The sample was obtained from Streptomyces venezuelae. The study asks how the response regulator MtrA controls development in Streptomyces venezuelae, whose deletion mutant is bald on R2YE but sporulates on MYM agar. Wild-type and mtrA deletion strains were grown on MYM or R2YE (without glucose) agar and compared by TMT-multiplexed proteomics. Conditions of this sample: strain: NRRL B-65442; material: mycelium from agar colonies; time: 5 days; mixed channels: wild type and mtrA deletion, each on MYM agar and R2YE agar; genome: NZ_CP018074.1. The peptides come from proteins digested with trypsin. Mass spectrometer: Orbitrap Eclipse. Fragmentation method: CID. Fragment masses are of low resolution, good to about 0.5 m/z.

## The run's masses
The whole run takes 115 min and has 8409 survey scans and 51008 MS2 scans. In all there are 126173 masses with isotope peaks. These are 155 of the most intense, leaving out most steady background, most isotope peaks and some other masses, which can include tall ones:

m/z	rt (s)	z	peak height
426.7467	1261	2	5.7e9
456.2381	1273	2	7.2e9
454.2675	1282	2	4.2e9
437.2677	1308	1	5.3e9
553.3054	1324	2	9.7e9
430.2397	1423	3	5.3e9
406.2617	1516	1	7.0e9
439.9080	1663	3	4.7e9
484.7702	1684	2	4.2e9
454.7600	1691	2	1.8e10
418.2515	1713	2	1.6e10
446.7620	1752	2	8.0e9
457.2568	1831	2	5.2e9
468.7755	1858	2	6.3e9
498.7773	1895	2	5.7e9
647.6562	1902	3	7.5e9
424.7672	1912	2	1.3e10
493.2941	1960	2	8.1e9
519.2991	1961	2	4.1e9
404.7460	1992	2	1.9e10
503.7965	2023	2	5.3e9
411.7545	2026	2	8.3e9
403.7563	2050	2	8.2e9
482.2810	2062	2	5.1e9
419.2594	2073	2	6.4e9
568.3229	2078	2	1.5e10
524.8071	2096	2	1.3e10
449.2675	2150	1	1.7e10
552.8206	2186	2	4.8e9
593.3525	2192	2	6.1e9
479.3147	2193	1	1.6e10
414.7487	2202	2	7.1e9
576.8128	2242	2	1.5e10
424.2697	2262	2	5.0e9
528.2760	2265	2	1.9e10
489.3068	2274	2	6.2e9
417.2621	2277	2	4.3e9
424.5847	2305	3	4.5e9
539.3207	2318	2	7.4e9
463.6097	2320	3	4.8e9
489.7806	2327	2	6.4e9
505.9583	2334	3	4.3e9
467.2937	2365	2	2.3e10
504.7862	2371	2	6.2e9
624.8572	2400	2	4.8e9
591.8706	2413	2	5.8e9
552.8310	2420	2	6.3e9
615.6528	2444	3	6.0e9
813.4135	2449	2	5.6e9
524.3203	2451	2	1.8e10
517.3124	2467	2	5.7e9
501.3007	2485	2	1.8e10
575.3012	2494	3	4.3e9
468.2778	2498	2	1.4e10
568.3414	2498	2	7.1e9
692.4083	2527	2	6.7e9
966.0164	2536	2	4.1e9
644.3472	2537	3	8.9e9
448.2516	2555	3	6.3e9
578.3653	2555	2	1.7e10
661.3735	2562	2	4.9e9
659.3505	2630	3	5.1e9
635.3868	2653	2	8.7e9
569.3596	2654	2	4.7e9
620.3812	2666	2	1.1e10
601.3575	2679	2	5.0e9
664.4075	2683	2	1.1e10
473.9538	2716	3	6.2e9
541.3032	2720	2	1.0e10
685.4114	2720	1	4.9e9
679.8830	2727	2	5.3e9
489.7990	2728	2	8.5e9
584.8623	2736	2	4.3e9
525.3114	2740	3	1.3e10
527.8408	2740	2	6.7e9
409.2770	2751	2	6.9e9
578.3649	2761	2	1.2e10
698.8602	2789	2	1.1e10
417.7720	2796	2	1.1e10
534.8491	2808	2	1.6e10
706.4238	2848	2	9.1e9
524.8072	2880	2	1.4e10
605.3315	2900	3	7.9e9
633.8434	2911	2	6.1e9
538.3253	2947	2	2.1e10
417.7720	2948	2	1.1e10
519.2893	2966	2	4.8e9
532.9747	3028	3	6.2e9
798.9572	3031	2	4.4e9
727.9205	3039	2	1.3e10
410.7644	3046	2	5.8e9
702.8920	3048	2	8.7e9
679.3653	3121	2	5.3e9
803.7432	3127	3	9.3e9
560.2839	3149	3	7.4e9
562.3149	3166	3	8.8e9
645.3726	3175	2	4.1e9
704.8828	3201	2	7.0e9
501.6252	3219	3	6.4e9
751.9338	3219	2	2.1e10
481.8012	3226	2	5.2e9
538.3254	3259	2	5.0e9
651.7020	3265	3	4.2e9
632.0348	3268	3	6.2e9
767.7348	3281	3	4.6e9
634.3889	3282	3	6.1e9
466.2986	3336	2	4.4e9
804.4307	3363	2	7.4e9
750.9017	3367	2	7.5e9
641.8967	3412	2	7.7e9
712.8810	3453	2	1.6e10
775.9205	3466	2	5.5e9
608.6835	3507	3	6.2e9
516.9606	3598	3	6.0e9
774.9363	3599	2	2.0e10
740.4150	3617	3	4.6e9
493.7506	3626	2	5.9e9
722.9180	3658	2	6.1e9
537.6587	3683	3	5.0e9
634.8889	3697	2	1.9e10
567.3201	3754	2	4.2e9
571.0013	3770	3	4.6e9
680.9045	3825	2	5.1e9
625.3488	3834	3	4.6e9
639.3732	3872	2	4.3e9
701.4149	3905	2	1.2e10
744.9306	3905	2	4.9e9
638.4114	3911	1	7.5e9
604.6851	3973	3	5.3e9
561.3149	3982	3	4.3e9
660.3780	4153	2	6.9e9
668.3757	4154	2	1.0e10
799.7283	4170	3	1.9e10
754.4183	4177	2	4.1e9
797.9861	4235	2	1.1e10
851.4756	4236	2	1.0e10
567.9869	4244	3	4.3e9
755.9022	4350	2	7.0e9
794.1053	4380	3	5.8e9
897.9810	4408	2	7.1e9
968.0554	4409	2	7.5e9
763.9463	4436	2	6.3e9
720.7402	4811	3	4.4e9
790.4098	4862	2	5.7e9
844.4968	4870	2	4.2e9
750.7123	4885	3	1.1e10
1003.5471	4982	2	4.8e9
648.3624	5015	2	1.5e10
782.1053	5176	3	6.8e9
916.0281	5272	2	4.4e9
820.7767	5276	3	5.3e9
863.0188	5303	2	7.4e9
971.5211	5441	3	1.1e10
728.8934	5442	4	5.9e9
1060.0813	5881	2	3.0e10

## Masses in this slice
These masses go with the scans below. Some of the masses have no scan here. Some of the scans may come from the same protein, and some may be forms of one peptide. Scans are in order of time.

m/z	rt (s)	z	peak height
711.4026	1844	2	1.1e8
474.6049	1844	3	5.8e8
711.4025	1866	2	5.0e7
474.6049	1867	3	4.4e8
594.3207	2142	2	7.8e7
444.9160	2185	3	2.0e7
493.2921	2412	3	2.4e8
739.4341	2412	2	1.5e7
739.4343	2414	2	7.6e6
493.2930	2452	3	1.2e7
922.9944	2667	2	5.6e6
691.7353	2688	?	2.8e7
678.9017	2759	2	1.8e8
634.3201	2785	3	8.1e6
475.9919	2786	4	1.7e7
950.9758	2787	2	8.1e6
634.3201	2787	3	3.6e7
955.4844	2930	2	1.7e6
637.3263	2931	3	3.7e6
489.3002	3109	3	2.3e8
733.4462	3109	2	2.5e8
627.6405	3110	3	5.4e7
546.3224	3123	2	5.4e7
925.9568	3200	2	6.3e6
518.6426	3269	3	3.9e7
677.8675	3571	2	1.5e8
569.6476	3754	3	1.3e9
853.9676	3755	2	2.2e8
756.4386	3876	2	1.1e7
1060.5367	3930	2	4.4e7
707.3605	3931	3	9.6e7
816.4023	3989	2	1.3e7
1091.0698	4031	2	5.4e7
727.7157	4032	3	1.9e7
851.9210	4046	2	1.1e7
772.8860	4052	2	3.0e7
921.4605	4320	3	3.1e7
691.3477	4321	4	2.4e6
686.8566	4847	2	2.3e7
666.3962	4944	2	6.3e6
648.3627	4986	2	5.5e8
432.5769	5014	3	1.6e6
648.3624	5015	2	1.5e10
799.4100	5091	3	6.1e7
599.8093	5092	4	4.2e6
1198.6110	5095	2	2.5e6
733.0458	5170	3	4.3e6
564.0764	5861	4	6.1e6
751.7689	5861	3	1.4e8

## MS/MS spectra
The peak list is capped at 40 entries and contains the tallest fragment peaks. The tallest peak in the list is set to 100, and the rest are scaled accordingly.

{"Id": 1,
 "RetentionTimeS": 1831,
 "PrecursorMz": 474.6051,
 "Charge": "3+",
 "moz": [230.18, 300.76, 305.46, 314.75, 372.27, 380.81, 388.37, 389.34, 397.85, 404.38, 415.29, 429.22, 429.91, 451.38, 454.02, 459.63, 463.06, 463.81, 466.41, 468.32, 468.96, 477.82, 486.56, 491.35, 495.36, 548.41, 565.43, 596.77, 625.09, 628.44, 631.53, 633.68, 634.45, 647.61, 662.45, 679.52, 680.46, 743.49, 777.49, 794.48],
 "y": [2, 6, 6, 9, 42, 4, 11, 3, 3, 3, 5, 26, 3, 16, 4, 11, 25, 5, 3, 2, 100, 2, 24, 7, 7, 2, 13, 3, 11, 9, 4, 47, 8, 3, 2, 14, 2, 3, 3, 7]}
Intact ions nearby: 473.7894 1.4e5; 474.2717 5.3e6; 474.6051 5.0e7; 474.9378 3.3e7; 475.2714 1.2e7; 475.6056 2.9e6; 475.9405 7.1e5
Identified fragments:
mz,ion
451.38,y1
565.43,y2
679.52,y3
794.48,y4
397.85,y4++
466.41,y5++
404.38,b1
491.35,b2
628.44,b3
314.75,b3++
743.49,b4
372.27,b4++
429.22,b5++
486.56,b6++
777.49,y4-NH3
468.96,prec-H2O+++
680.46,y3 iso1
Best hit: (+304.21)-VSHDNNK(+304.21) - 99%

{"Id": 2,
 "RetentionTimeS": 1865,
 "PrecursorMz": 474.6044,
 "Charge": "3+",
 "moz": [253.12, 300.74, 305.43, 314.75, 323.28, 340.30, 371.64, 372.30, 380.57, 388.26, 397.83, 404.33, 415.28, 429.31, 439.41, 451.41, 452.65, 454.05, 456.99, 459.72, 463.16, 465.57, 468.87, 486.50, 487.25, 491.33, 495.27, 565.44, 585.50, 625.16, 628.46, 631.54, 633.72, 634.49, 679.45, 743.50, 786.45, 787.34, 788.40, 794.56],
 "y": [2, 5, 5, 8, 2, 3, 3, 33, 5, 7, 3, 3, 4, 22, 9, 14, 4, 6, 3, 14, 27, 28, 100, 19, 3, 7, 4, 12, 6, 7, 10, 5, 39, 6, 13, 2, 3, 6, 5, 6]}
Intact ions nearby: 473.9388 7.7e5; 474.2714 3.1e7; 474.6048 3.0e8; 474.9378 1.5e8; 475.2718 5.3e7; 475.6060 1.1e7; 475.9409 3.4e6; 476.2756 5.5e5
The same precursor as scan 1. Recurring here: that scan's b4++, b5++, b6++, y1, y2, y3, y4 and y4++.
Identified fragments:
mz,ion
451.41,y1
565.44,y2
679.45,y3
794.56,y4
397.83,y4++
404.33,b1
491.33,b2
628.46,b3
314.75,b3++
743.50,b4
372.30,b4++
429.31,b5++
486.50,b6++
468.87,prec-H2O+++
Best hit: (+304.21)-VSHDNNK(+304.21) - 99%

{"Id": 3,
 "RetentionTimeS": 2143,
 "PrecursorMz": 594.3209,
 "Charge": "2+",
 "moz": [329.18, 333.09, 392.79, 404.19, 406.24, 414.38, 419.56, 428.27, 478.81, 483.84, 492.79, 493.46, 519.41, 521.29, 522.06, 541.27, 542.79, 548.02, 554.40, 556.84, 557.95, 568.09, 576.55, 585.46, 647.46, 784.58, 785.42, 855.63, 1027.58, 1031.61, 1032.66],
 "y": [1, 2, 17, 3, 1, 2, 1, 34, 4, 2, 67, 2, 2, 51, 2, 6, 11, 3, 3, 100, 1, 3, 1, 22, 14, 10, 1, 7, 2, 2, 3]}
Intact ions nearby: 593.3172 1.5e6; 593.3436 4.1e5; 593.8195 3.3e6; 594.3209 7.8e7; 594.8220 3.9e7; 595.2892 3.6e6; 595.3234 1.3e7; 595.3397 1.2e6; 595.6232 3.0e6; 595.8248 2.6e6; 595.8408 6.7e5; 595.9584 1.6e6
Identified fragments:
mz,ion
404.19,y5
541.27,y6
519.41,b2
647.46,b3
784.58,b4
392.79,b4++
855.63,b5
428.27,b5++
492.79,b6++
521.29,b7++
556.84,b8++
585.46,prec-H2O++
785.42,b4 iso1
Best hit: (+304.21)-TLQHAEGAG - 99%

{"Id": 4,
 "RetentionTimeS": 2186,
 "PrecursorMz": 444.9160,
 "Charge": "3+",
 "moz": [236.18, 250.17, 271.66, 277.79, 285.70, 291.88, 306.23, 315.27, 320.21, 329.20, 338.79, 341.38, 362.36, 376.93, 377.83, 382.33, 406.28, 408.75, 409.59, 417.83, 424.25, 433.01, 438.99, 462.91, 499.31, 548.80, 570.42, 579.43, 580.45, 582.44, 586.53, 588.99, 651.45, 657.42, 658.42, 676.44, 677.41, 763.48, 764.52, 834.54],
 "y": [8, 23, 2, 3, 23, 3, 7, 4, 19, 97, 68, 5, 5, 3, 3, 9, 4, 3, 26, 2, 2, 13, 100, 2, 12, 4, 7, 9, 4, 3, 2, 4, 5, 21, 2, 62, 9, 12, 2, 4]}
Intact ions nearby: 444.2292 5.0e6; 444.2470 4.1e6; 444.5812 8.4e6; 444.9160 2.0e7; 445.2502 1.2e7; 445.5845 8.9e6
Identified fragments:
mz,ion
579.43,y5
676.44,y6
338.79,y6++
763.48,y7
382.33,y7++
834.54,y8
417.83,y8++
362.36,b1
499.31,b2
250.17,b2++
570.42,b3
285.70,b3++
657.42,b4
329.20,b4++
406.28,b6++
462.91,b7++
438.99,prec-H2O+++
580.45,y5 iso1
658.42,b4 iso1
677.41,y6 iso1
764.52,y7 iso1
Best hit: (+304.21)-GHASPGIYAR - 99%

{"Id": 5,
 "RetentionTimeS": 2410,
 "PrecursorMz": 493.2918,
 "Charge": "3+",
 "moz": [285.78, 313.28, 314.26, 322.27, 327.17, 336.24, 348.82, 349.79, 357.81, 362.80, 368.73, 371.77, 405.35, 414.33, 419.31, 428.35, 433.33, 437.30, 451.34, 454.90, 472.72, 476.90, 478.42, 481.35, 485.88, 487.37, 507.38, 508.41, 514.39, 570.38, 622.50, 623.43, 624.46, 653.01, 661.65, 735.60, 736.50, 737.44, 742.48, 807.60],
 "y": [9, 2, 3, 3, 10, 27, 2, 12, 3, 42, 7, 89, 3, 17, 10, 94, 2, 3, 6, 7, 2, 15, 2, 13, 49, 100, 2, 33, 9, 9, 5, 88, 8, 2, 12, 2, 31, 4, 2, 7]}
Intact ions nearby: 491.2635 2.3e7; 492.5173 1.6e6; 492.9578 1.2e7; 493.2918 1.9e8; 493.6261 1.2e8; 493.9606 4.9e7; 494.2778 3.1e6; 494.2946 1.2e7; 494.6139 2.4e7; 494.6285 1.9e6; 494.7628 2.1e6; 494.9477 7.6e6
Identified fragments:
mz,ion
451.34,y1
508.41,y2
623.43,y3
736.50,y4
368.73,y4++
807.60,y5
454.90,y6++
570.38,b3
285.78,b3++
336.24,b4++
742.48,b5
371.77,b5++
428.35,b6++
485.88,b7++
327.17,b4-H2O++
362.80,b5-H2O++
419.31,b6-H2O++
476.90,b7-H2O++
405.35,a2
514.39,b8++ or y7-H2O++
487.37,prec-H2O+++
624.46,y3 iso1
737.44,y4 iso1
Best hit: (+304.21)-GAHTALDGK(+304.21) - 99%

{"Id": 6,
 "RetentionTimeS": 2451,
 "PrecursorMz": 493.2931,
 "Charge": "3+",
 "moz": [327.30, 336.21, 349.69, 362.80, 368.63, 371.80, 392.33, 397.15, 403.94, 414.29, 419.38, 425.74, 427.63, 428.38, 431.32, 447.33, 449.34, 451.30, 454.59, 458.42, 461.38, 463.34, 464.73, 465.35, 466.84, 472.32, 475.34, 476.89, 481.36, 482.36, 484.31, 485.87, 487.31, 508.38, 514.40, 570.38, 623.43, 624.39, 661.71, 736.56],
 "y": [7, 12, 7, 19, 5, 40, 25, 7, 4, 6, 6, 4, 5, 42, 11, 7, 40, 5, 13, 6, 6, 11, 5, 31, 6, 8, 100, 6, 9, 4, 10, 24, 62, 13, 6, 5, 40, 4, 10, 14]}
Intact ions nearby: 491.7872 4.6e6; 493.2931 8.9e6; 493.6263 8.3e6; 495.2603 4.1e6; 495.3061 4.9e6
The same precursor as scan 5. Recurring here: that scan's b4++, b5++, b6++, b7++, y1, y2, y3 and y4.
Identified fragments:
mz,ion
451.30,y1
508.38,y2
623.43,y3
736.56,y4
570.38,b3
336.21,b4++
371.80,b5++
428.38,b6++
485.87,b7++
362.80,b5-H2O++
487.31,prec-H2O+++
624.39,y3 iso1
Best hit: (+304.21)-GAHTALDGK(+304.21) - 95%

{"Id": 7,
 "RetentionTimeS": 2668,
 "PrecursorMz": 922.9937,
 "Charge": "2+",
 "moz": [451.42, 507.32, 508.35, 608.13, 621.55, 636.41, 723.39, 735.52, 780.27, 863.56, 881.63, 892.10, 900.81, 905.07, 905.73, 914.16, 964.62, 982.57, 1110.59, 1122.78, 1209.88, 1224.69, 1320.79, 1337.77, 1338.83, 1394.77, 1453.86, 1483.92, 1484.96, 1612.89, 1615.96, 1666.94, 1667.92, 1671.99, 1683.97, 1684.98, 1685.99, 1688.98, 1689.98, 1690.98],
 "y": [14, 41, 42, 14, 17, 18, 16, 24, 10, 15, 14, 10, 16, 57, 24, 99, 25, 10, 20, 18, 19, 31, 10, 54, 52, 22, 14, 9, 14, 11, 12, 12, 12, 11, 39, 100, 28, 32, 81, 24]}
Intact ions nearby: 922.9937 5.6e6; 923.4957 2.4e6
Identified fragments:
mz,ion
451.42,y1
508.35,y2
621.55,y3
735.52,y4
863.56,y5
964.62,y6
1122.78,y8
1209.88,y9
1338.83,y10
1453.86,y11
507.32,b2
636.41,b3
723.39,b4
881.63,b6
982.57,b7
1110.59,b8
1224.69,b9
1337.77,b10
1394.77,b11
1320.79,y10-H2O or b10-NH3
914.16,prec-H2O++
Best hit: (+304.21)-SDESGTTQNLGK(+304.21) - 99%

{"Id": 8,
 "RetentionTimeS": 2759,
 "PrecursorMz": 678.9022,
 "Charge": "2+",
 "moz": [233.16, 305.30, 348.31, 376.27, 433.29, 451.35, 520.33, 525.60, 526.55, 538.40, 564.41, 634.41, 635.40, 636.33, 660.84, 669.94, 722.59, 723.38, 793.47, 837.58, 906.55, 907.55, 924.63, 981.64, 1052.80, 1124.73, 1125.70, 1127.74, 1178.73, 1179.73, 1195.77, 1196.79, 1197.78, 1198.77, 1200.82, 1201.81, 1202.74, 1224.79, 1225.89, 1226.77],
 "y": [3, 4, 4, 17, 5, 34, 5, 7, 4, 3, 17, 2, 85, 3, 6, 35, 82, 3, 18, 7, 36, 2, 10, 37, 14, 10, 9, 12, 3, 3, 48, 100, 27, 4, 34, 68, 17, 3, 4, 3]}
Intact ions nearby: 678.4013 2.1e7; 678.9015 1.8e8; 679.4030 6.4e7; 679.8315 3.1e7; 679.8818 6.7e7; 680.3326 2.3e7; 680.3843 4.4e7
Identified fragments:
mz,ion
451.35,y1
564.41,y2
722.59,y4
837.58,y5
924.63,y6
981.64,y7
376.27,b1
433.29,b2
520.33,b3
635.40,b4
793.47,b6
906.55,b7
348.31,a1
669.94,prec-H2O++
636.33,b4 iso1
Best hit: (+304.21)-AGSDSALK(+304.21) - 99%

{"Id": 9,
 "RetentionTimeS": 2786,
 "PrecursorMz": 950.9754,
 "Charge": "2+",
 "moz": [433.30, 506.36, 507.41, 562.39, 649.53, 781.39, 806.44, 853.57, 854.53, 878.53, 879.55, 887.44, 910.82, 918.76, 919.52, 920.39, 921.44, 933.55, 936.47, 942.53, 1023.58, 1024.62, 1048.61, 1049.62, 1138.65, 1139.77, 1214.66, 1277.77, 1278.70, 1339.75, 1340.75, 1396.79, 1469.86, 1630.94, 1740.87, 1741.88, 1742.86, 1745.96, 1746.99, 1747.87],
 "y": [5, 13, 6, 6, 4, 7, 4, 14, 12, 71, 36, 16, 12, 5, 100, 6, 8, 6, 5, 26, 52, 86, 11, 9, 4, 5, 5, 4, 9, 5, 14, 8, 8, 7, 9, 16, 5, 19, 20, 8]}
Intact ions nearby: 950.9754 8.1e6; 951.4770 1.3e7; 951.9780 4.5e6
Identified fragments:
mz,ion
506.36,y4
853.57,y7
1023.58,y9
1138.65,y10
1339.75,y13
433.30,b1
562.39,b2
649.53,b3
878.53,b6
1048.61,b8
1214.66,b10-H2O
507.41,y4 iso1
879.55,b6 iso1
1049.62,b8 iso1
Best hit: (+304.21)-QESGGN(+0.98)GLPSYPHPR - 99%

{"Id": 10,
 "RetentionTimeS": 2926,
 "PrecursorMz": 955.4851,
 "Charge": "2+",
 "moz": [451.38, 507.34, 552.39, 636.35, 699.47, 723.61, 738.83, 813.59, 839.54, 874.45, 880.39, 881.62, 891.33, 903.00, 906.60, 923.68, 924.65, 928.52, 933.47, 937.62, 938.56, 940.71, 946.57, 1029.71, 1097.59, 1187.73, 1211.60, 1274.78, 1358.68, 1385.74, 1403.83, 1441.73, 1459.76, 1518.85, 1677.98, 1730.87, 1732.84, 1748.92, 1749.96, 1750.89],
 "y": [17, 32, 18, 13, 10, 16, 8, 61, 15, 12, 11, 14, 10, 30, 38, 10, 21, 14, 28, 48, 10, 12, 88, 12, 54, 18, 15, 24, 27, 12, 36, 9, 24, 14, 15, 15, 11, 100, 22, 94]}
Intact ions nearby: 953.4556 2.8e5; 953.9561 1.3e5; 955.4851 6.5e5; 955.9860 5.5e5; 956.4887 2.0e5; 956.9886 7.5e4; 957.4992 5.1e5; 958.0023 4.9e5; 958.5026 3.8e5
Identified fragments:
mz,ion
451.38,y1
552.39,y2
699.47,y3
813.59,y4
928.52,y5
1029.71,y6
1187.73,y8
1274.78,y9
1403.83,y10
1518.85,y11
507.34,b2
636.35,b3
723.61,b4
881.62,b6
1097.59,b8
1211.60,b9
1358.68,b10
1459.76,b11
1385.74,y10-H2O
1441.73,b11-H2O
946.57,prec-H2O++
Best hit: (+304.21)-SDESGTTDNFTK(+304.21) - 99%

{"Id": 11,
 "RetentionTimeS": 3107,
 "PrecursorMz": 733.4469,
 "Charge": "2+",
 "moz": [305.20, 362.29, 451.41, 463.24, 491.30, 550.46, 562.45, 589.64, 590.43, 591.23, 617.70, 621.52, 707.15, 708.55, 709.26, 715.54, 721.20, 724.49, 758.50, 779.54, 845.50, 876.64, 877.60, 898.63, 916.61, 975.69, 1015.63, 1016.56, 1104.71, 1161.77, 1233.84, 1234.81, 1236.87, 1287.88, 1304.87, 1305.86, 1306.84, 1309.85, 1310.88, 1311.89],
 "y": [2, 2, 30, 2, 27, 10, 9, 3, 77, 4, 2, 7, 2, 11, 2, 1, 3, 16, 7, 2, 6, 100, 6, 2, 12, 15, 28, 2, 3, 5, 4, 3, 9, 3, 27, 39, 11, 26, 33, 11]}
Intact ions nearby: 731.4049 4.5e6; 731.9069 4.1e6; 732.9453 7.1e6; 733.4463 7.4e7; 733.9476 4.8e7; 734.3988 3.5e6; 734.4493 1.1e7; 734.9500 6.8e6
Identified fragments:
mz,ion
451.41,y1
550.46,y2
621.52,y3
708.55,y4
779.54,y5
876.64,y6
975.69,y7
1104.71,y8
362.29,b1
491.30,b2
590.43,b3
758.50,b5
845.50,b6
916.61,b7
1015.63,b8
898.63,b7-H2O
562.45,a3
724.49,prec-H2O++
591.23,b3 iso1
877.60,y6 iso1
1016.56,b8 iso1
Best hit: (+304.21)-GEVPASAVK(+304.21) - 99%

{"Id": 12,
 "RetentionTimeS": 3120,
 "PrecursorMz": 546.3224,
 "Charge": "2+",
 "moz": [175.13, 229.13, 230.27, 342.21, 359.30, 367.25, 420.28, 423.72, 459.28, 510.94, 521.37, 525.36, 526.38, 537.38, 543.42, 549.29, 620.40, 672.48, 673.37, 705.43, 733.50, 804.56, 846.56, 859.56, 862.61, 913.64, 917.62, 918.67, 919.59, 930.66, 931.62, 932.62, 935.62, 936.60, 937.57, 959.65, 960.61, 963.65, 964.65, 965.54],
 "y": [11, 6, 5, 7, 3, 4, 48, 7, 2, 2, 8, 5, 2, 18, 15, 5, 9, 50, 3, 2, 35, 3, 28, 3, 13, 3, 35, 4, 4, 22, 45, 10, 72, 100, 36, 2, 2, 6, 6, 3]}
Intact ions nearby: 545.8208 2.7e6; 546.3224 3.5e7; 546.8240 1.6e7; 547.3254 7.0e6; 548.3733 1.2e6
Identified fragments:
mz,ion
175.13,y1
359.30,y3
543.42,y5
672.48,y6
420.28,b1
549.29,b2
620.40,b3
733.50,b4
846.56,b5
917.62,b6
229.13,y2-NH3
342.21,y3-NH3
521.37,a2
705.43,a4
537.38,prec-H2O++
673.37,y6 iso1
918.67,b6 iso1
Best hit: (+304.21)-DEALLAR - 90%

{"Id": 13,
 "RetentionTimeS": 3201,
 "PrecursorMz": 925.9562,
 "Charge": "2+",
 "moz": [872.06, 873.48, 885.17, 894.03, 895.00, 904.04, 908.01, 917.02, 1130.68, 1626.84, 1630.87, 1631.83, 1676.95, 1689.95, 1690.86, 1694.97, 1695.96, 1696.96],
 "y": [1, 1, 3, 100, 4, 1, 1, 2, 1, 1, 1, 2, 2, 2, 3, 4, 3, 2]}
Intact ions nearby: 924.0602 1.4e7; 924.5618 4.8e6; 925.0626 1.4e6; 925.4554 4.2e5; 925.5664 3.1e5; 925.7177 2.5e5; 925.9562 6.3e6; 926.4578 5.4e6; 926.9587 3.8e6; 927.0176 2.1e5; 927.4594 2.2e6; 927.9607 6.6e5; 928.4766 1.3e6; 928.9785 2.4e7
Identified fragments: no assignments
Best hit: (+304.21)-GSGSQSMATTM(+15.99)AFVR - 30%; else (+304.21)-GSGSQSM(+15.99)ATTMAFVR - 30%; else other - 40%

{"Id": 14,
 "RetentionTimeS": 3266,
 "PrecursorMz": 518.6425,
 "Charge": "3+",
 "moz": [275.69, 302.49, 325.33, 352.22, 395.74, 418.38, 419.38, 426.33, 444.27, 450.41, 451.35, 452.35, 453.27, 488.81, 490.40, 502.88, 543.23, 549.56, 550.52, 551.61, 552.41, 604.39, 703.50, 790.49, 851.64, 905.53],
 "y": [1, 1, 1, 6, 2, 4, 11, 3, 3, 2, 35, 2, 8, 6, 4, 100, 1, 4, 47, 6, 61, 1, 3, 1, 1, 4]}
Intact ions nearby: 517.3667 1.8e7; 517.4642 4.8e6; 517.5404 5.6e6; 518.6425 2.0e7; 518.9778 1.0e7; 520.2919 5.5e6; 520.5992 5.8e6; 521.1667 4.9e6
Identified fragments:
mz,ion
451.35,y1
550.52,y2
851.64,y5
426.33,y5++
419.38,b1
604.39,b3
703.50,b4
352.22,b4++
790.49,b5
905.53,b6
453.27,b6++
502.88,b7++
552.41,b8++
444.27,b6-H2O++
452.35,y1 iso1
551.61,y2 iso1
Best hit: (+304.21)-NNAVSDVVK(+304.21) - 99%

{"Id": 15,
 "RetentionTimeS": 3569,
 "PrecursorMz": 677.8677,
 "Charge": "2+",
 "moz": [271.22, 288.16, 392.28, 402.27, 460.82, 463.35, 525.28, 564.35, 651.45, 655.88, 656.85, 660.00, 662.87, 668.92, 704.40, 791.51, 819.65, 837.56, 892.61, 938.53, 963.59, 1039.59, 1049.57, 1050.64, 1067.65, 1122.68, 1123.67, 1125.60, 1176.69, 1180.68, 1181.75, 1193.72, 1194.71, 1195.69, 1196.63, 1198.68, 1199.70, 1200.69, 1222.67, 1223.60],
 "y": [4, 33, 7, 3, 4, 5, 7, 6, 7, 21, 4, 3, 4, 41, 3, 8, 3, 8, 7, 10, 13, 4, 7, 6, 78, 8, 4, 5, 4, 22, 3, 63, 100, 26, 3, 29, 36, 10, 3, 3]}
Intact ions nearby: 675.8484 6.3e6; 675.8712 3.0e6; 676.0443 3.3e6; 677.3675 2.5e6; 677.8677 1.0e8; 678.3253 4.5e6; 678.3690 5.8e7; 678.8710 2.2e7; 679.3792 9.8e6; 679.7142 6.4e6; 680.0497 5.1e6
Identified fragments:
mz,ion
288.16,y2
704.40,y5
791.51,y6
892.61,y7
963.59,y8
392.28,b1
463.35,b2
564.35,b3
651.45,b4
837.56,b5
938.53,b6
1067.65,b7
1180.68,b8
271.22,y2-NH3
1049.57,b7-H2O
1039.59,a7
668.92,prec-H2O++
1050.64,b7-H2O iso1
1181.75,b8 iso1
Best hit: (+304.21)-SATSWTELR - 99%

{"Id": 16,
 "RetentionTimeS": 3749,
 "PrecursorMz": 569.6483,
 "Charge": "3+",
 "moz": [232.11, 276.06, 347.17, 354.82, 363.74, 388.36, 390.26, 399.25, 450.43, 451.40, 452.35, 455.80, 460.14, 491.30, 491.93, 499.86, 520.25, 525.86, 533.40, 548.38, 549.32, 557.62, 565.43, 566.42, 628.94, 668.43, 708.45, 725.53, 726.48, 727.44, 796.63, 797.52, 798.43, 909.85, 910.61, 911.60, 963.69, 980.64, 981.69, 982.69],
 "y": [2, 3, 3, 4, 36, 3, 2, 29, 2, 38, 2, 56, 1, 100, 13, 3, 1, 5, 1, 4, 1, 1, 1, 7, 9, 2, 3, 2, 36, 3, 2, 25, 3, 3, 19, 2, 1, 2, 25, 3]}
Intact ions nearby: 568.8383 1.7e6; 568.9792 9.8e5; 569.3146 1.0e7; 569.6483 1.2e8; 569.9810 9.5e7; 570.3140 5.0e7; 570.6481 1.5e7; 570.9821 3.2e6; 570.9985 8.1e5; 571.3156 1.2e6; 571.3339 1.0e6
Identified fragments:
mz,ion
451.40,y1
566.42,y2
726.48,y3
363.74,y3++
981.69,b6
491.30,b6++
628.94,b8++
548.38,y2-H2O
708.45,y3-H2O
399.25,y4++ or b4++
455.80,y5++ or b5++
797.52,y4 or b4
910.61,y5 or b5
452.35,y1 iso1
549.32,y2-H2O iso1
727.44,y3 iso1
982.69,b6 iso1
Best hit: (+304.21)-VTYEIAC(+57.02)DK(+304.21) - 99%

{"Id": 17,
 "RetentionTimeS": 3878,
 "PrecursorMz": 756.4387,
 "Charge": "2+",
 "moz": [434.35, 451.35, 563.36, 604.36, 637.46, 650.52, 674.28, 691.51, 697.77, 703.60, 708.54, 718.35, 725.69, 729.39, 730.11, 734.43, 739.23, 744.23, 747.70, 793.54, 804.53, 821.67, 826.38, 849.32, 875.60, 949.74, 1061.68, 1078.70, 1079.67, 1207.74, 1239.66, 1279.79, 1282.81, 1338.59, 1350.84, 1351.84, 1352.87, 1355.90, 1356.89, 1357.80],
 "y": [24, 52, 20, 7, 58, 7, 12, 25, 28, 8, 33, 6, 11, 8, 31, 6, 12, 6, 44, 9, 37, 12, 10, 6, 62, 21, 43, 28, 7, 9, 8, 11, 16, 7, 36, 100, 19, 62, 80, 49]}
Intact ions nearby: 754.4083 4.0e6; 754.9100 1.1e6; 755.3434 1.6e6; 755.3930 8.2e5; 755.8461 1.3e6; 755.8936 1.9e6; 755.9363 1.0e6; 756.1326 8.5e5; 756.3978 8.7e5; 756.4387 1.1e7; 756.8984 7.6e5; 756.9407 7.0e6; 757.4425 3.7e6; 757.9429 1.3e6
Identified fragments:
mz,ion
451.35,y1
637.46,y2
708.54,y3
821.67,y4
949.74,y5
1078.70,y6
434.35,b1
563.36,b2
804.53,b4
875.60,b5
1061.68,b6
674.28,b3-NH3
691.51,b3 or y3-NH3
747.70,prec-H2O++
1079.67,y6 iso1
Best hit: (+304.21)-EEQLAWK(+304.21) - 99%

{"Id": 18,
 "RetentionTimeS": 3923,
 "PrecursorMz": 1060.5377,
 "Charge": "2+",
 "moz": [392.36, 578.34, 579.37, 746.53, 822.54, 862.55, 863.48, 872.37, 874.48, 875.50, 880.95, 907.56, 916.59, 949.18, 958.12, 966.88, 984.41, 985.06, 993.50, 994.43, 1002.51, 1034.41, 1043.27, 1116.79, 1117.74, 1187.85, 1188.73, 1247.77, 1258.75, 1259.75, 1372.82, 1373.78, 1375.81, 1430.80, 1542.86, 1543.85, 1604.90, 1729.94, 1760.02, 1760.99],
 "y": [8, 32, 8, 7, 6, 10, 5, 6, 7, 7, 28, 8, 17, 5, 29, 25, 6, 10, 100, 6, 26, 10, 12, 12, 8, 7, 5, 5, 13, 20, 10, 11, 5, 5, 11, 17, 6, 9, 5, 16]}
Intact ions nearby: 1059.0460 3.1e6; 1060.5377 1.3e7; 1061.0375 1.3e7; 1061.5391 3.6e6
Identified fragments:
mz,ion
862.55,y10
1542.86,y18
392.36,b1
578.34,b2
746.53,b4
874.48,b5
1116.79,b8
1187.85,b9
1258.75,b10
1372.82,b11
1760.02,b16
916.59,y11-NH3
579.37,b2 iso1
863.48,y10 iso1
1117.74,b8 iso1
1188.73,b9 iso1
1373.78,b11 iso1
Best hit: (+304.21)-SWPAQGGQAANGSSGVATAV - 90%

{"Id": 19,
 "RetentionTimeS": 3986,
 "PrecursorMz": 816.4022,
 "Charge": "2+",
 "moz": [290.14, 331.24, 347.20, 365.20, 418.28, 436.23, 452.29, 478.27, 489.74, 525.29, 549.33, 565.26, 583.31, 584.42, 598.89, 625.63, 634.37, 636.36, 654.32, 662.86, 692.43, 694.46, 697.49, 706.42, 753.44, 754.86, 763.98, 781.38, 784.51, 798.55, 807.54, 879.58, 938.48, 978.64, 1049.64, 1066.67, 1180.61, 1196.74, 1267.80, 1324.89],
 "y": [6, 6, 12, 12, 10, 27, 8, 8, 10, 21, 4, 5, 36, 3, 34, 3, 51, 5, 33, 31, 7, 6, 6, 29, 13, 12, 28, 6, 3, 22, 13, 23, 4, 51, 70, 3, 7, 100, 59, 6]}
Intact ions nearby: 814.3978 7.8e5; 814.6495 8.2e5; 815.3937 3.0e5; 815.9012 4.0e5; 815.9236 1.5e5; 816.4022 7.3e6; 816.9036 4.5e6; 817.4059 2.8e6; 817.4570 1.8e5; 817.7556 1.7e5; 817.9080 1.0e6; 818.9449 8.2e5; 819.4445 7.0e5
Identified fragments:
mz,ion
365.20,y4
436.23,y5
583.31,y6
654.32,y7
753.44,y8
938.48,y10
1066.67,y11
1180.61,y12
452.29,b1
694.46,b3
879.58,b5
978.64,b6
1049.64,b7
1196.74,b8
1267.80,b9
1324.89,b10
290.14,y3-H2O
347.20,y4-H2O
418.28,y5-H2O
565.26,y6-H2O
636.36,y7-H2O
549.33,b2-NH3
807.54,prec-H2O++
584.42,y6 iso1
Best hit: (+304.21)-FNQGQVAFAGSDS - 99%

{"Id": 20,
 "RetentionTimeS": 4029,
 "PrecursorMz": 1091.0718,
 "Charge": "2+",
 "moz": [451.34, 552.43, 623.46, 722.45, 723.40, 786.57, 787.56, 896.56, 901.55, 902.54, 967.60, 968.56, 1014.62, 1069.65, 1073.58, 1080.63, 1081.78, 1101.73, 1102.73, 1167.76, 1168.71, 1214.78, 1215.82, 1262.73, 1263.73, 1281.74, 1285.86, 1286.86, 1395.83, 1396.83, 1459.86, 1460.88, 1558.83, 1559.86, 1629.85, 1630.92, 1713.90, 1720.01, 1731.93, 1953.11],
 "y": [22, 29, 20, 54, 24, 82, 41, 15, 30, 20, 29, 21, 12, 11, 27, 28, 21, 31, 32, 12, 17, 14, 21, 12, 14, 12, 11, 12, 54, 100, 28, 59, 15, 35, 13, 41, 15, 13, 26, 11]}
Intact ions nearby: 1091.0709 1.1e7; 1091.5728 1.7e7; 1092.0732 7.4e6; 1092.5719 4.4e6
Identified fragments:
mz,ion
451.34,y1
552.43,y2
623.46,y3
786.57,y4
901.55,y5
1014.62,y6
1101.73,y7
1214.78,y8
1285.86,y9
896.56,b6
967.60,b7
1080.63,b8
1167.76,b9
1395.83,b11
1558.83,b12
1629.85,b13
1262.73,b10-H2O
1263.73,b10-NH3
1713.90,b14-NH3
787.56,y4 iso1
902.54,y5 iso1
968.56,b7 iso1
1081.78,b8 iso1
Best hit: (+304.21)-GTGNDM(+15.99)ALSLDYATK(+304.21) - 99%

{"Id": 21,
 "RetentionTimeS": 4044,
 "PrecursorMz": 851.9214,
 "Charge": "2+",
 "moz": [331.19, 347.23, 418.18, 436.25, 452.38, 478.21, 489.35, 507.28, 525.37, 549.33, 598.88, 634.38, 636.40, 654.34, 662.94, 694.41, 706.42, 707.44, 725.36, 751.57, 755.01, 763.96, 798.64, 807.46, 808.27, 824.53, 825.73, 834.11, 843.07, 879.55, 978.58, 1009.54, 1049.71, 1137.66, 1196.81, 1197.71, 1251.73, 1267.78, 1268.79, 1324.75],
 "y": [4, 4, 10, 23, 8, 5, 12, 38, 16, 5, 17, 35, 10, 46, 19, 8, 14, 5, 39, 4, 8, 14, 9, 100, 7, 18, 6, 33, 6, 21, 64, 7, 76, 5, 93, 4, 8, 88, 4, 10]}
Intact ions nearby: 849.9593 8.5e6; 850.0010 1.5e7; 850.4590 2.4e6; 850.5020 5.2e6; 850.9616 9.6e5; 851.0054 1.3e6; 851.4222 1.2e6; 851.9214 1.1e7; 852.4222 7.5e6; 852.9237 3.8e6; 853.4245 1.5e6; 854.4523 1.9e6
Against scan 19, the neutral mass is about 71.04 Da heavier. The peaks in common include that scan's b1, b3, b5, b6, b7, b8, b9 and b10. Moved by the same mass: that scan's y4 to 436.25 (y5 here), y5 to 507.28 (y6 here), y6 to 654.34 (y7 here), y7 to 725.36 (y8 here), y8 to 824.53 (y9 here).
Identified fragments:
mz,ion
436.25,y5
507.28,y6
654.34,y7
725.36,y8
824.53,y9
1009.54,y11
1137.66,y12
1251.73,y13
452.38,b1
694.41,b3
751.57,b4
879.55,b5
978.58,b6
1049.71,b7
1196.81,b8
1267.78,b9
1324.75,b10
418.18,y5-H2O
489.35,y6-H2O
636.40,y7-H2O
549.33,b2-NH3
843.07,prec-H2O++
1197.71,b8 iso1
1268.79,b9 iso1
Best hit: (+304.21)-FNQGQVAFAGSDSA - 99%

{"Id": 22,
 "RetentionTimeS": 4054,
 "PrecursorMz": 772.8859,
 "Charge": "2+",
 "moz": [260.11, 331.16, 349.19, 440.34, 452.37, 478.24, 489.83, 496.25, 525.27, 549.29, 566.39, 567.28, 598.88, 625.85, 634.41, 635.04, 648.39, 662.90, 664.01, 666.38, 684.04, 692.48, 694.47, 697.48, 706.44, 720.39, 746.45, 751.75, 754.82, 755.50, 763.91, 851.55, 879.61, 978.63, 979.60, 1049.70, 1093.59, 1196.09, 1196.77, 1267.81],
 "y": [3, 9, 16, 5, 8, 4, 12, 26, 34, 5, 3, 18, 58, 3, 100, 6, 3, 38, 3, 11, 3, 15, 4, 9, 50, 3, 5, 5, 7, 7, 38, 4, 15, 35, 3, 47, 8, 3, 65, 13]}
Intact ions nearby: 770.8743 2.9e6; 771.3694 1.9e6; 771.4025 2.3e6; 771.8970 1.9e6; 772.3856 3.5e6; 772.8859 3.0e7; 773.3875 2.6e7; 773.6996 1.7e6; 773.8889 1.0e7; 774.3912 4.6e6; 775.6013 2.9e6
Relative to scan 19, this peptide measures about 87.03 Da lighter. Recurring here: scan 19's b1, b3, b5, b6, b7, b8 and b9. Moved by the same mass: scan 19's y5 to 349.19 (y4 here), y6 to 496.25 (y5 here), y7 to 567.28 (y6 here), y8 to 666.38 (y7 here), y12 to 1093.59 (y11 here).
Identified fragments:
mz,ion
349.19,y4
496.25,y5
567.28,y6
666.38,y7
1093.59,y11
452.37,b1
566.39,b2
694.47,b3
879.61,b5
978.63,b6
1049.70,b7
1196.77,b8
1267.81,b9
260.11,y3-H2O
331.16,y4-H2O
478.24,y5-H2O
648.39,y7-H2O
763.91,prec-H2O++
Best hit: (+304.21)-FNQGQVAFAGSD - 99%

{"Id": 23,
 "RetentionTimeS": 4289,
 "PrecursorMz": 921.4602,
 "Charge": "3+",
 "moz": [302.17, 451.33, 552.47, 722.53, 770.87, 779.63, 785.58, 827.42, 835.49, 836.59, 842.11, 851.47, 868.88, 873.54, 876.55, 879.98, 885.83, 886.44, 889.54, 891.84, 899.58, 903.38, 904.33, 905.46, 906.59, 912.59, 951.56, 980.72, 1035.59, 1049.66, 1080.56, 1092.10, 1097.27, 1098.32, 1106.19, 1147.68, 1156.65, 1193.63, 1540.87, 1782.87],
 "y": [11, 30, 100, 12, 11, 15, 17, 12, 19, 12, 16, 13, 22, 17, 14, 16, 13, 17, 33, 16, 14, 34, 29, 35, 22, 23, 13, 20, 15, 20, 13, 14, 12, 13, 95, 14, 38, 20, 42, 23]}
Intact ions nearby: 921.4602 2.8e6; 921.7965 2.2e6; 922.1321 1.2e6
Identified fragments:
mz,ion
451.33,y1
552.47,y2
722.53,y4
779.63,y5
836.59,y6
980.72,y8
835.49,b15++
1782.87,b16
891.84,b16++
1049.66,b21++
1106.19,b22++
1156.65,b23++
1097.27,b22-H2O++
1147.68,b23-H2O++
Best hit: NFQAAC(+57.02)SGVEINYQSIGSGGGITK(+304.21) - 90%

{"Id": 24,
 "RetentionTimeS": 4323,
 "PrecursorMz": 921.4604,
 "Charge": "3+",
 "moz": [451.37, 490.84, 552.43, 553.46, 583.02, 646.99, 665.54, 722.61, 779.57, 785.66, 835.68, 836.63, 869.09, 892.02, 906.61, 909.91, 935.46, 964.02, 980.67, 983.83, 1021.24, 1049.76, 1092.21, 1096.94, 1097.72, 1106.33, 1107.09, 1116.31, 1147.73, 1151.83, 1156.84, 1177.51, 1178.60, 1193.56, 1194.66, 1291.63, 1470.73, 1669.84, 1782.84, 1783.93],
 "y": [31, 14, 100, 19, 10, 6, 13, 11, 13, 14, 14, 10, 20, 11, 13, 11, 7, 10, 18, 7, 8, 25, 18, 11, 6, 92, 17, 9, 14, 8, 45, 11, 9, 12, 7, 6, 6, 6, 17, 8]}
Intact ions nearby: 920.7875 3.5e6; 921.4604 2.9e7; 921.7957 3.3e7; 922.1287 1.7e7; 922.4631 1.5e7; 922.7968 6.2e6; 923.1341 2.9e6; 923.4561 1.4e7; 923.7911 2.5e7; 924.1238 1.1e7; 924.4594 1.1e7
Same precursor as scan 23. Shared peaks include that scan's b22++, b23++, y1, y2, y4, y5, y6 and y8.
Identified fragments:
mz,ion
451.37,y1
552.43,y2
665.54,y3
722.61,y4
779.57,y5
836.63,y6
980.67,y8
490.84,y8++
1116.31,y19++
1151.83,y20++
935.46,b9
1177.51,b11
1291.63,b12
1669.84,b15
835.68,b15++
1782.84,b16
892.02,b16++
1021.24,b20++
1049.76,b21++
1106.33,b22++
1156.84,b23++
906.61,y7-NH3
1147.73,b23-H2O++
964.02,b18++ or y16++
553.46,y2 iso1
1178.60,b11 iso1
1783.93,b16 iso1
Best hit: NFQAAC(+57.02)SGVEINYQSIGSGGGITK(+304.21) - 99%

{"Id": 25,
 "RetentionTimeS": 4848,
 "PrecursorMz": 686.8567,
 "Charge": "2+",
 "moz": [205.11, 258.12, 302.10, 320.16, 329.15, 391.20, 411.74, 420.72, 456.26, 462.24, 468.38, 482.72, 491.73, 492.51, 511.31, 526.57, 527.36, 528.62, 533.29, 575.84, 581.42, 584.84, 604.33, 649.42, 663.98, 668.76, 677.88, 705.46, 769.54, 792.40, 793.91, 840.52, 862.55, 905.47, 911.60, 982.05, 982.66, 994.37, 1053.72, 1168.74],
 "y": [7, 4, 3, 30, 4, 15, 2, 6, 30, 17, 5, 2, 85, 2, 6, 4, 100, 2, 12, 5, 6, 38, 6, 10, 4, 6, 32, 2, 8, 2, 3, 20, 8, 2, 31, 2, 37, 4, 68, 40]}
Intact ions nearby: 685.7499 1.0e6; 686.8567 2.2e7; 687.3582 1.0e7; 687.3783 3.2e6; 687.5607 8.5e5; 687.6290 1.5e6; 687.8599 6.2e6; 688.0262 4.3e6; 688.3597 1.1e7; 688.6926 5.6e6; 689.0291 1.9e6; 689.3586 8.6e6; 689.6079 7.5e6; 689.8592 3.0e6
Identified fragments:
mz,ion
205.11,y1
320.16,y2
391.20,y3
462.24,y4
533.29,y5
604.33,y6
705.46,y7
792.40,y8
905.47,y9
468.38,b1
581.42,b2
769.54,b4
840.52,b5
911.60,b6
982.66,b7
1053.72,b8
1168.74,b9
302.10,y2-H2O
677.88,prec-H2O++
Best hit: (+304.21)-YLSTAAAADW - 99%

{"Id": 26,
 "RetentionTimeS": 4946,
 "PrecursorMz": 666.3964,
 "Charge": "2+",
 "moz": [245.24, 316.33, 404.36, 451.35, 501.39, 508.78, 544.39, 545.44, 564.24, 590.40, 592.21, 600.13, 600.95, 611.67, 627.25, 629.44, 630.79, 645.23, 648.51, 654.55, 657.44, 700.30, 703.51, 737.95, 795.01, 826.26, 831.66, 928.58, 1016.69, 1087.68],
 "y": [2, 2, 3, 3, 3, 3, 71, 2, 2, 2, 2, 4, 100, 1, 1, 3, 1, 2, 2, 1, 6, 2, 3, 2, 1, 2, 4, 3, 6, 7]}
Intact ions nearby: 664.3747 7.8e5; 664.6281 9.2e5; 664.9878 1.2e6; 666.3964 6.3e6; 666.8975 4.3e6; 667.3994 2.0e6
Identified fragments:
mz,ion
245.24,y2
316.33,y3
501.39,y5
629.44,y6
928.58,y9
404.36,b1
590.40,b3
703.51,b4
831.66,b5
1016.69,b7
1087.68,b8
657.44,prec-H2O++
Best hit: (+304.21)-VGELQGQALL - 90%

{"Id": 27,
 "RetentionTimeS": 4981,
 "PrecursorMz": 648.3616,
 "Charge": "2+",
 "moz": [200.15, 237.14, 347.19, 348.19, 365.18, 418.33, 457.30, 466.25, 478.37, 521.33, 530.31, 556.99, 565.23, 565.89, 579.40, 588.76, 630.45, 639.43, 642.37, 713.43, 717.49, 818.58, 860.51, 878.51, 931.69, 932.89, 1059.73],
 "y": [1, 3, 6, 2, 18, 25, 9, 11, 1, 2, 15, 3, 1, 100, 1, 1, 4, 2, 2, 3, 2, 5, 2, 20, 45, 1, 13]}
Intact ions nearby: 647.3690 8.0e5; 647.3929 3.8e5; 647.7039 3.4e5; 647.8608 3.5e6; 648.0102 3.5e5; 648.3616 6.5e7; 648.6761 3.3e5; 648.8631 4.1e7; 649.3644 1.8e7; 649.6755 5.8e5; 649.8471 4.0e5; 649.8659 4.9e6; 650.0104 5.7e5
Identified fragments:
mz,ion
237.14,y2
365.18,y3
478.37,y4
579.40,y5
878.51,y8
418.33,b1
630.45,b3
717.49,b4
818.58,b5
931.69,b6
1059.73,b7
347.19,y3-H2O
860.51,y8-H2O
639.43,prec-H2O++
932.89,b6 iso1
Best hit: (+304.21)-LPDSTIQAF - 99%

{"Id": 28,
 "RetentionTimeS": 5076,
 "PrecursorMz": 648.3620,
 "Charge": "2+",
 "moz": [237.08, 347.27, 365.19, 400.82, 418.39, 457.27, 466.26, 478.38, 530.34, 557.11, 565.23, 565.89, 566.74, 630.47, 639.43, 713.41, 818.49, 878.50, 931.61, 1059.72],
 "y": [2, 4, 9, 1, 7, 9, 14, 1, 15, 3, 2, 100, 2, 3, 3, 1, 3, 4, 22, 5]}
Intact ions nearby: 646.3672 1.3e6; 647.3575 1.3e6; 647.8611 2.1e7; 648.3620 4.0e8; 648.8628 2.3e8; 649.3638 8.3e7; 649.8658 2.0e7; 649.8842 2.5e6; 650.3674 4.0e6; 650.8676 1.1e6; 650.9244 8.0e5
Same precursor as scan 27, but 2 min later. The peaks in common include that scan's b1, b3, b5, b6, b7, y3, y4 and y8.
Identified fragments:
mz,ion
365.19,y3
478.38,y4
878.50,y8
418.39,b1
630.47,b3
818.49,b5
931.61,b6
1059.72,b7
347.27,y3-H2O
639.43,prec-H2O++
Best hit: (+304.21)-LPDSTIQAF - 99%

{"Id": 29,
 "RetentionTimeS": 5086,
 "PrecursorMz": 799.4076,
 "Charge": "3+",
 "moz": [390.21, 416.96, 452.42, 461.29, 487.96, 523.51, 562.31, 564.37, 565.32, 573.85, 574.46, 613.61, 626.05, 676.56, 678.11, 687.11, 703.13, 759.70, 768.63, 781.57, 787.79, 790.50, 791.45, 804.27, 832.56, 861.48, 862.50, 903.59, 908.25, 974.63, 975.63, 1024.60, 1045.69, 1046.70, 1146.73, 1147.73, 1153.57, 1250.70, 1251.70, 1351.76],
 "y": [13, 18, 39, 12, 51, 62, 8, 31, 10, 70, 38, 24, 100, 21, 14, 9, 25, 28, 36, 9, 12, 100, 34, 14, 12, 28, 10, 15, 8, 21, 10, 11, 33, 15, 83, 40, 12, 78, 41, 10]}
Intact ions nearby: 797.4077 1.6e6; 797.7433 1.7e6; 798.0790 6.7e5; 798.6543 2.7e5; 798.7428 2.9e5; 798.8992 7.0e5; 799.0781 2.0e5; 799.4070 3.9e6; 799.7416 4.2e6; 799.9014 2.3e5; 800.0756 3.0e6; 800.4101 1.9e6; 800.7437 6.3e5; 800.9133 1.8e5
Identified fragments:
mz,ion
564.37,y4
790.50,y6
861.48,y7
1024.60,y8
1153.57,y9
1250.70,y10
626.05,y10++
1351.76,y11
676.56,y11++
416.96,b4++
903.59,b5
452.42,b5++
974.63,b6
487.96,b6++
1045.69,b7
523.51,b7++
1146.73,b8
687.11,b10++
768.63,b11++
804.27,b12++
703.13,y12-H2O++
613.61,b9-H2O++
678.11,b10-H2O++
759.70,b11-H2O++
908.25,b14-H2O++
832.56,b4 or y15++
565.32,y4 iso1
791.45,y6 iso1
862.50,y7 iso1
975.63,b6 iso1
1046.70,b7 iso1
1147.73,b8 iso1
1251.70,y10 iso1
Best hit: (+304.21)-LEWVAAATPEYAPEPYER - 99%

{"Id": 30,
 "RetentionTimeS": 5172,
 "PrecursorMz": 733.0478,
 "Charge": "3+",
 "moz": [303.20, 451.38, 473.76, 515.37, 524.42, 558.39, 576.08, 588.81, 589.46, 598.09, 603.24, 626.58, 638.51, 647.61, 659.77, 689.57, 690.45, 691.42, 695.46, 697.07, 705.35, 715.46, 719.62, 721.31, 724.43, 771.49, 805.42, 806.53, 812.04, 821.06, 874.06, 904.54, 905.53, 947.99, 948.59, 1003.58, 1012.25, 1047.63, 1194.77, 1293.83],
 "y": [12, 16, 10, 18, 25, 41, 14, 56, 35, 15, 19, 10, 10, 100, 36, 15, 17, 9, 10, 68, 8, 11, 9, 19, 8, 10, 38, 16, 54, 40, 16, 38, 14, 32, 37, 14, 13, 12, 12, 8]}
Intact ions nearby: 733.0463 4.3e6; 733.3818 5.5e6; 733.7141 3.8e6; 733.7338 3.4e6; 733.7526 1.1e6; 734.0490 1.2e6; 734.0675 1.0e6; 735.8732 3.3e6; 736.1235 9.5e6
Identified fragments:
mz,ion
303.20,y2
690.45,y5
805.42,y6
904.54,y7
1003.58,y8
576.08,y9++
626.58,y10++
719.62,b4
1047.63,b7
524.42,b7++
1194.77,b8
598.09,b8++
1293.83,b9
647.61,b9++
697.07,b10++
947.99,b14++
1012.25,b15++
588.81,b8-H2O++
638.51,b9-H2O++
691.42,y5 iso1
806.53,y6 iso1
905.53,y7 iso1
Best hit: (+304.21)-EGLDNLTFVVN(+0.98)C(+57.02)NLQR - 75%; else (+304.21)-EGLDNLTFVVNC(+57.02)N(+0.98)LQR - 20%

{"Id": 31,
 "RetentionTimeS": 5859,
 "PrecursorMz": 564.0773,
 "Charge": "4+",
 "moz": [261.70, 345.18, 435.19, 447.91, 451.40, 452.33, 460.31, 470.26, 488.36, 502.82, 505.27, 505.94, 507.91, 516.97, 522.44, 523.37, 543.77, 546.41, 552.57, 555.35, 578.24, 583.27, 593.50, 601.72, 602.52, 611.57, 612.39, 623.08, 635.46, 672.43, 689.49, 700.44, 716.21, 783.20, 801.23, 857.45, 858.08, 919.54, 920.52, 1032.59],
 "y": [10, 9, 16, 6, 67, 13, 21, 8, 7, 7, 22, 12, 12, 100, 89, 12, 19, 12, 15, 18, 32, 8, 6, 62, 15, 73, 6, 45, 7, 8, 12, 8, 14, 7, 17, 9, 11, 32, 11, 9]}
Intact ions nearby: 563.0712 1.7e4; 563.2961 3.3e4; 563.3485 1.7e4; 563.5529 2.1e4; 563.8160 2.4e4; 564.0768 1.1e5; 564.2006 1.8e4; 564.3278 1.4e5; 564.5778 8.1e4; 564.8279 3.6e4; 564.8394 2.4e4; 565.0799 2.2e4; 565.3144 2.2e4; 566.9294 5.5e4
Identified fragments:
mz,ion
451.40,y1
522.44,y2
261.70,y2++
635.46,y3
447.91,y6++
611.57,y9++
783.20,y12++
689.49,b4
919.54,b6
460.31,b6++
1032.59,b7
516.97,b7++
623.08,b9++
716.21,b11++
801.23,b13-H2O++
857.45,b14-H2O++
452.33,y1 iso1
523.37,y2 iso1
920.52,b6 iso1
Best hit: (+304.21)-LDGVDN(+0.98)LVLDASTIAK(+304.21) - 95%

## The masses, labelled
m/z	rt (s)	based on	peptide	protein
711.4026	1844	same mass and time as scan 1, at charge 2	(+304.21)-VSHDNNK(+304.21)	ABC transporter substrate-binding protein (A0A5P2ANW0)
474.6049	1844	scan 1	(+304.21)-VSHDNNK(+304.21)	ABC transporter substrate-binding protein (A0A5P2ANW0)
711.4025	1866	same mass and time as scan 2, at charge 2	(+304.21)-VSHDNNK(+304.21)	ABC transporter substrate-binding protein (A0A5P2ANW0)
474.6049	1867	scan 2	(+304.21)-VSHDNNK(+304.21)	ABC transporter substrate-binding protein (A0A5P2ANW0)
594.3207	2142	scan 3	(+304.21)-TLQHAEGAG	aceE
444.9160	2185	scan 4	(+304.21)-GHASPGIYAR	aceE
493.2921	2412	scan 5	(+304.21)-GAHTALDGK(+304.21)	ABC transporter substrate-binding protein (A0A5P2ANW0)
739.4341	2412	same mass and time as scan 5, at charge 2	(+304.21)-GAHTALDGK(+304.21)	ABC transporter substrate-binding protein (A0A5P2ANW0)
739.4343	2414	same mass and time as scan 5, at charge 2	(+304.21)-GAHTALDGK(+304.21)	ABC transporter substrate-binding protein (A0A5P2ANW0)
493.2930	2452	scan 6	(+304.21)-GAHTALDGK(+304.21)	ABC transporter substrate-binding protein (A0A5P2ANW0)
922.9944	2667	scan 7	(+304.21)-SDESGTTQNLGK(+304.21)	pstS
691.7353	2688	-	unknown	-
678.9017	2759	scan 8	(+304.21)-AGSDSALK(+304.21)	pstS
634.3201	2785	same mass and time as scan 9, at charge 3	(+304.21)-QESGGN(+0.98)GLPSYPHPR	aceE
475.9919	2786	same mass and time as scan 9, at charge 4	(+304.21)-QESGGN(+0.98)GLPSYPHPR	aceE
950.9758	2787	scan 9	(+304.21)-QESGGN(+0.98)GLPSYPHPR	aceE
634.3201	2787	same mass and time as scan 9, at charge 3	(+304.21)-QESGGN(+0.98)GLPSYPHPR	aceE
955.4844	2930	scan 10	(+304.21)-SDESGTTDNFTK(+304.21)	a variant or close relative of pstS
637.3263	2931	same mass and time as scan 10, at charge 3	(+304.21)-SDESGTTDNFTK(+304.21)	a variant or close relative of pstS
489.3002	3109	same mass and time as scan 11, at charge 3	(+304.21)-GEVPASAVK(+304.21)	aceE
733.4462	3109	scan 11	(+304.21)-GEVPASAVK(+304.21)	aceE
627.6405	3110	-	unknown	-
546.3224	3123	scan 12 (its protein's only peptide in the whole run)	(+304.21)-DEALLAR	histidine kinase (A0A5P2CXI8) (rests on one peptide)
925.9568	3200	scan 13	(+304.21)-GSGSQSMATTM(+15.99)AFVR (only a guess)	aceE, if the peptide is right
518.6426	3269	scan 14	(+304.21)-NNAVSDVVK(+304.21)	ABC transporter substrate-binding protein (A0A5P2ANW0)
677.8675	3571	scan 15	(+304.21)-SATSWTELR	aceE
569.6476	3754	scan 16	(+304.21)-VTYEIAC(+57.02)DK(+304.21)	pstS
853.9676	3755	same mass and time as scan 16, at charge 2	(+304.21)-VTYEIAC(+57.02)DK(+304.21)	pstS
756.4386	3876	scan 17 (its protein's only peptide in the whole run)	(+304.21)-EEQLAWK(+304.21)	2-methylcitrate dehydratase (A0A5P2DUZ1) (rests on one peptide)
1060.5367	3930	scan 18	(+304.21)-SWPAQGGQAANGSSGVATAV	pstS
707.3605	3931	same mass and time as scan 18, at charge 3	(+304.21)-SWPAQGGQAANGSSGVATAV	pstS
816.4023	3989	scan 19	(+304.21)-FNQGQVAFAGSDS	pstS
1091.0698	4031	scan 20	(+304.21)-GTGNDM(+15.99)ALSLDYATK(+304.21)	pstS
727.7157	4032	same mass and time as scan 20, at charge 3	(+304.21)-GTGNDM(+15.99)ALSLDYATK(+304.21)	pstS
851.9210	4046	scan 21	(+304.21)-FNQGQVAFAGSDSA	pstS
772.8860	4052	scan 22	(+304.21)-FNQGQVAFAGSD	pstS
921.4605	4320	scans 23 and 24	NFQAAC(+57.02)SGVEINYQSIGSGGGITK(+304.21)	pstS
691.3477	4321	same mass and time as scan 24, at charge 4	NFQAAC(+57.02)SGVEINYQSIGSGGGITK(+304.21)	pstS
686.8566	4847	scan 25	(+304.21)-YLSTAAAADW	pstS
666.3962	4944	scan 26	(+304.21)-VGELQGQALL	ABC transporter substrate-binding protein (A0A5P2ANW0)
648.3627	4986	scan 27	(+304.21)-LPDSTIQAF	pstS
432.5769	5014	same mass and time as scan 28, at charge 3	(+304.21)-LPDSTIQAF	pstS
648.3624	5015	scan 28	(+304.21)-LPDSTIQAF	pstS
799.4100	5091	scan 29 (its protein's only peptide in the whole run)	(+304.21)-LEWVAAATPEYAPEPYER	Oxidoreductase (A0A5P2AYJ8) (rests on one peptide)
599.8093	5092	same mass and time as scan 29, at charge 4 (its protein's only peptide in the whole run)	(+304.21)-LEWVAAATPEYAPEPYER	Oxidoreductase (A0A5P2AYJ8) (rests on one peptide)
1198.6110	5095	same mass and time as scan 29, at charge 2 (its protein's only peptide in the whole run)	(+304.21)-LEWVAAATPEYAPEPYER	Oxidoreductase (A0A5P2AYJ8) (rests on one peptide)
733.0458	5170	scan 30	(+304.21)-EGLDNLTFVVN(+0.98)C(+57.02)NLQR (site uncertain)	a variant or close relative of aceE
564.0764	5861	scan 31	(+304.21)-LDGVDN(+0.98)LVLDASTIAK(+304.21)	pstS
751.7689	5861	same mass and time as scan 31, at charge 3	(+304.21)-LDGVDN(+0.98)LVLDASTIAK(+304.21)	pstS

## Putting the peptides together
- Scans 1, 2, 5, 6, 14 and 26: 4 peptides of ABC transporter substrate-binding protein (DEJ46_09215, A0A5P2ANW0). These scans cover residues 77-85, 139-155 and 185-193 of its 354 residues.
- Scans 3, 4, 9, 11, 15 and 30: 6 peptides of Pyruvate dehydrogenase E1 component (aceE, A0A5P2AWQ0) or of its close relatives. Scan 13 may belong here too.
- Scans 7, 8, 10, 16, 18, 19, 20, 21, 22, 23, 24, 25, 27, 28 and 31: 13 peptides of Phosphate-binding protein (pstS, A0A5P2ATI4) or of its close relatives.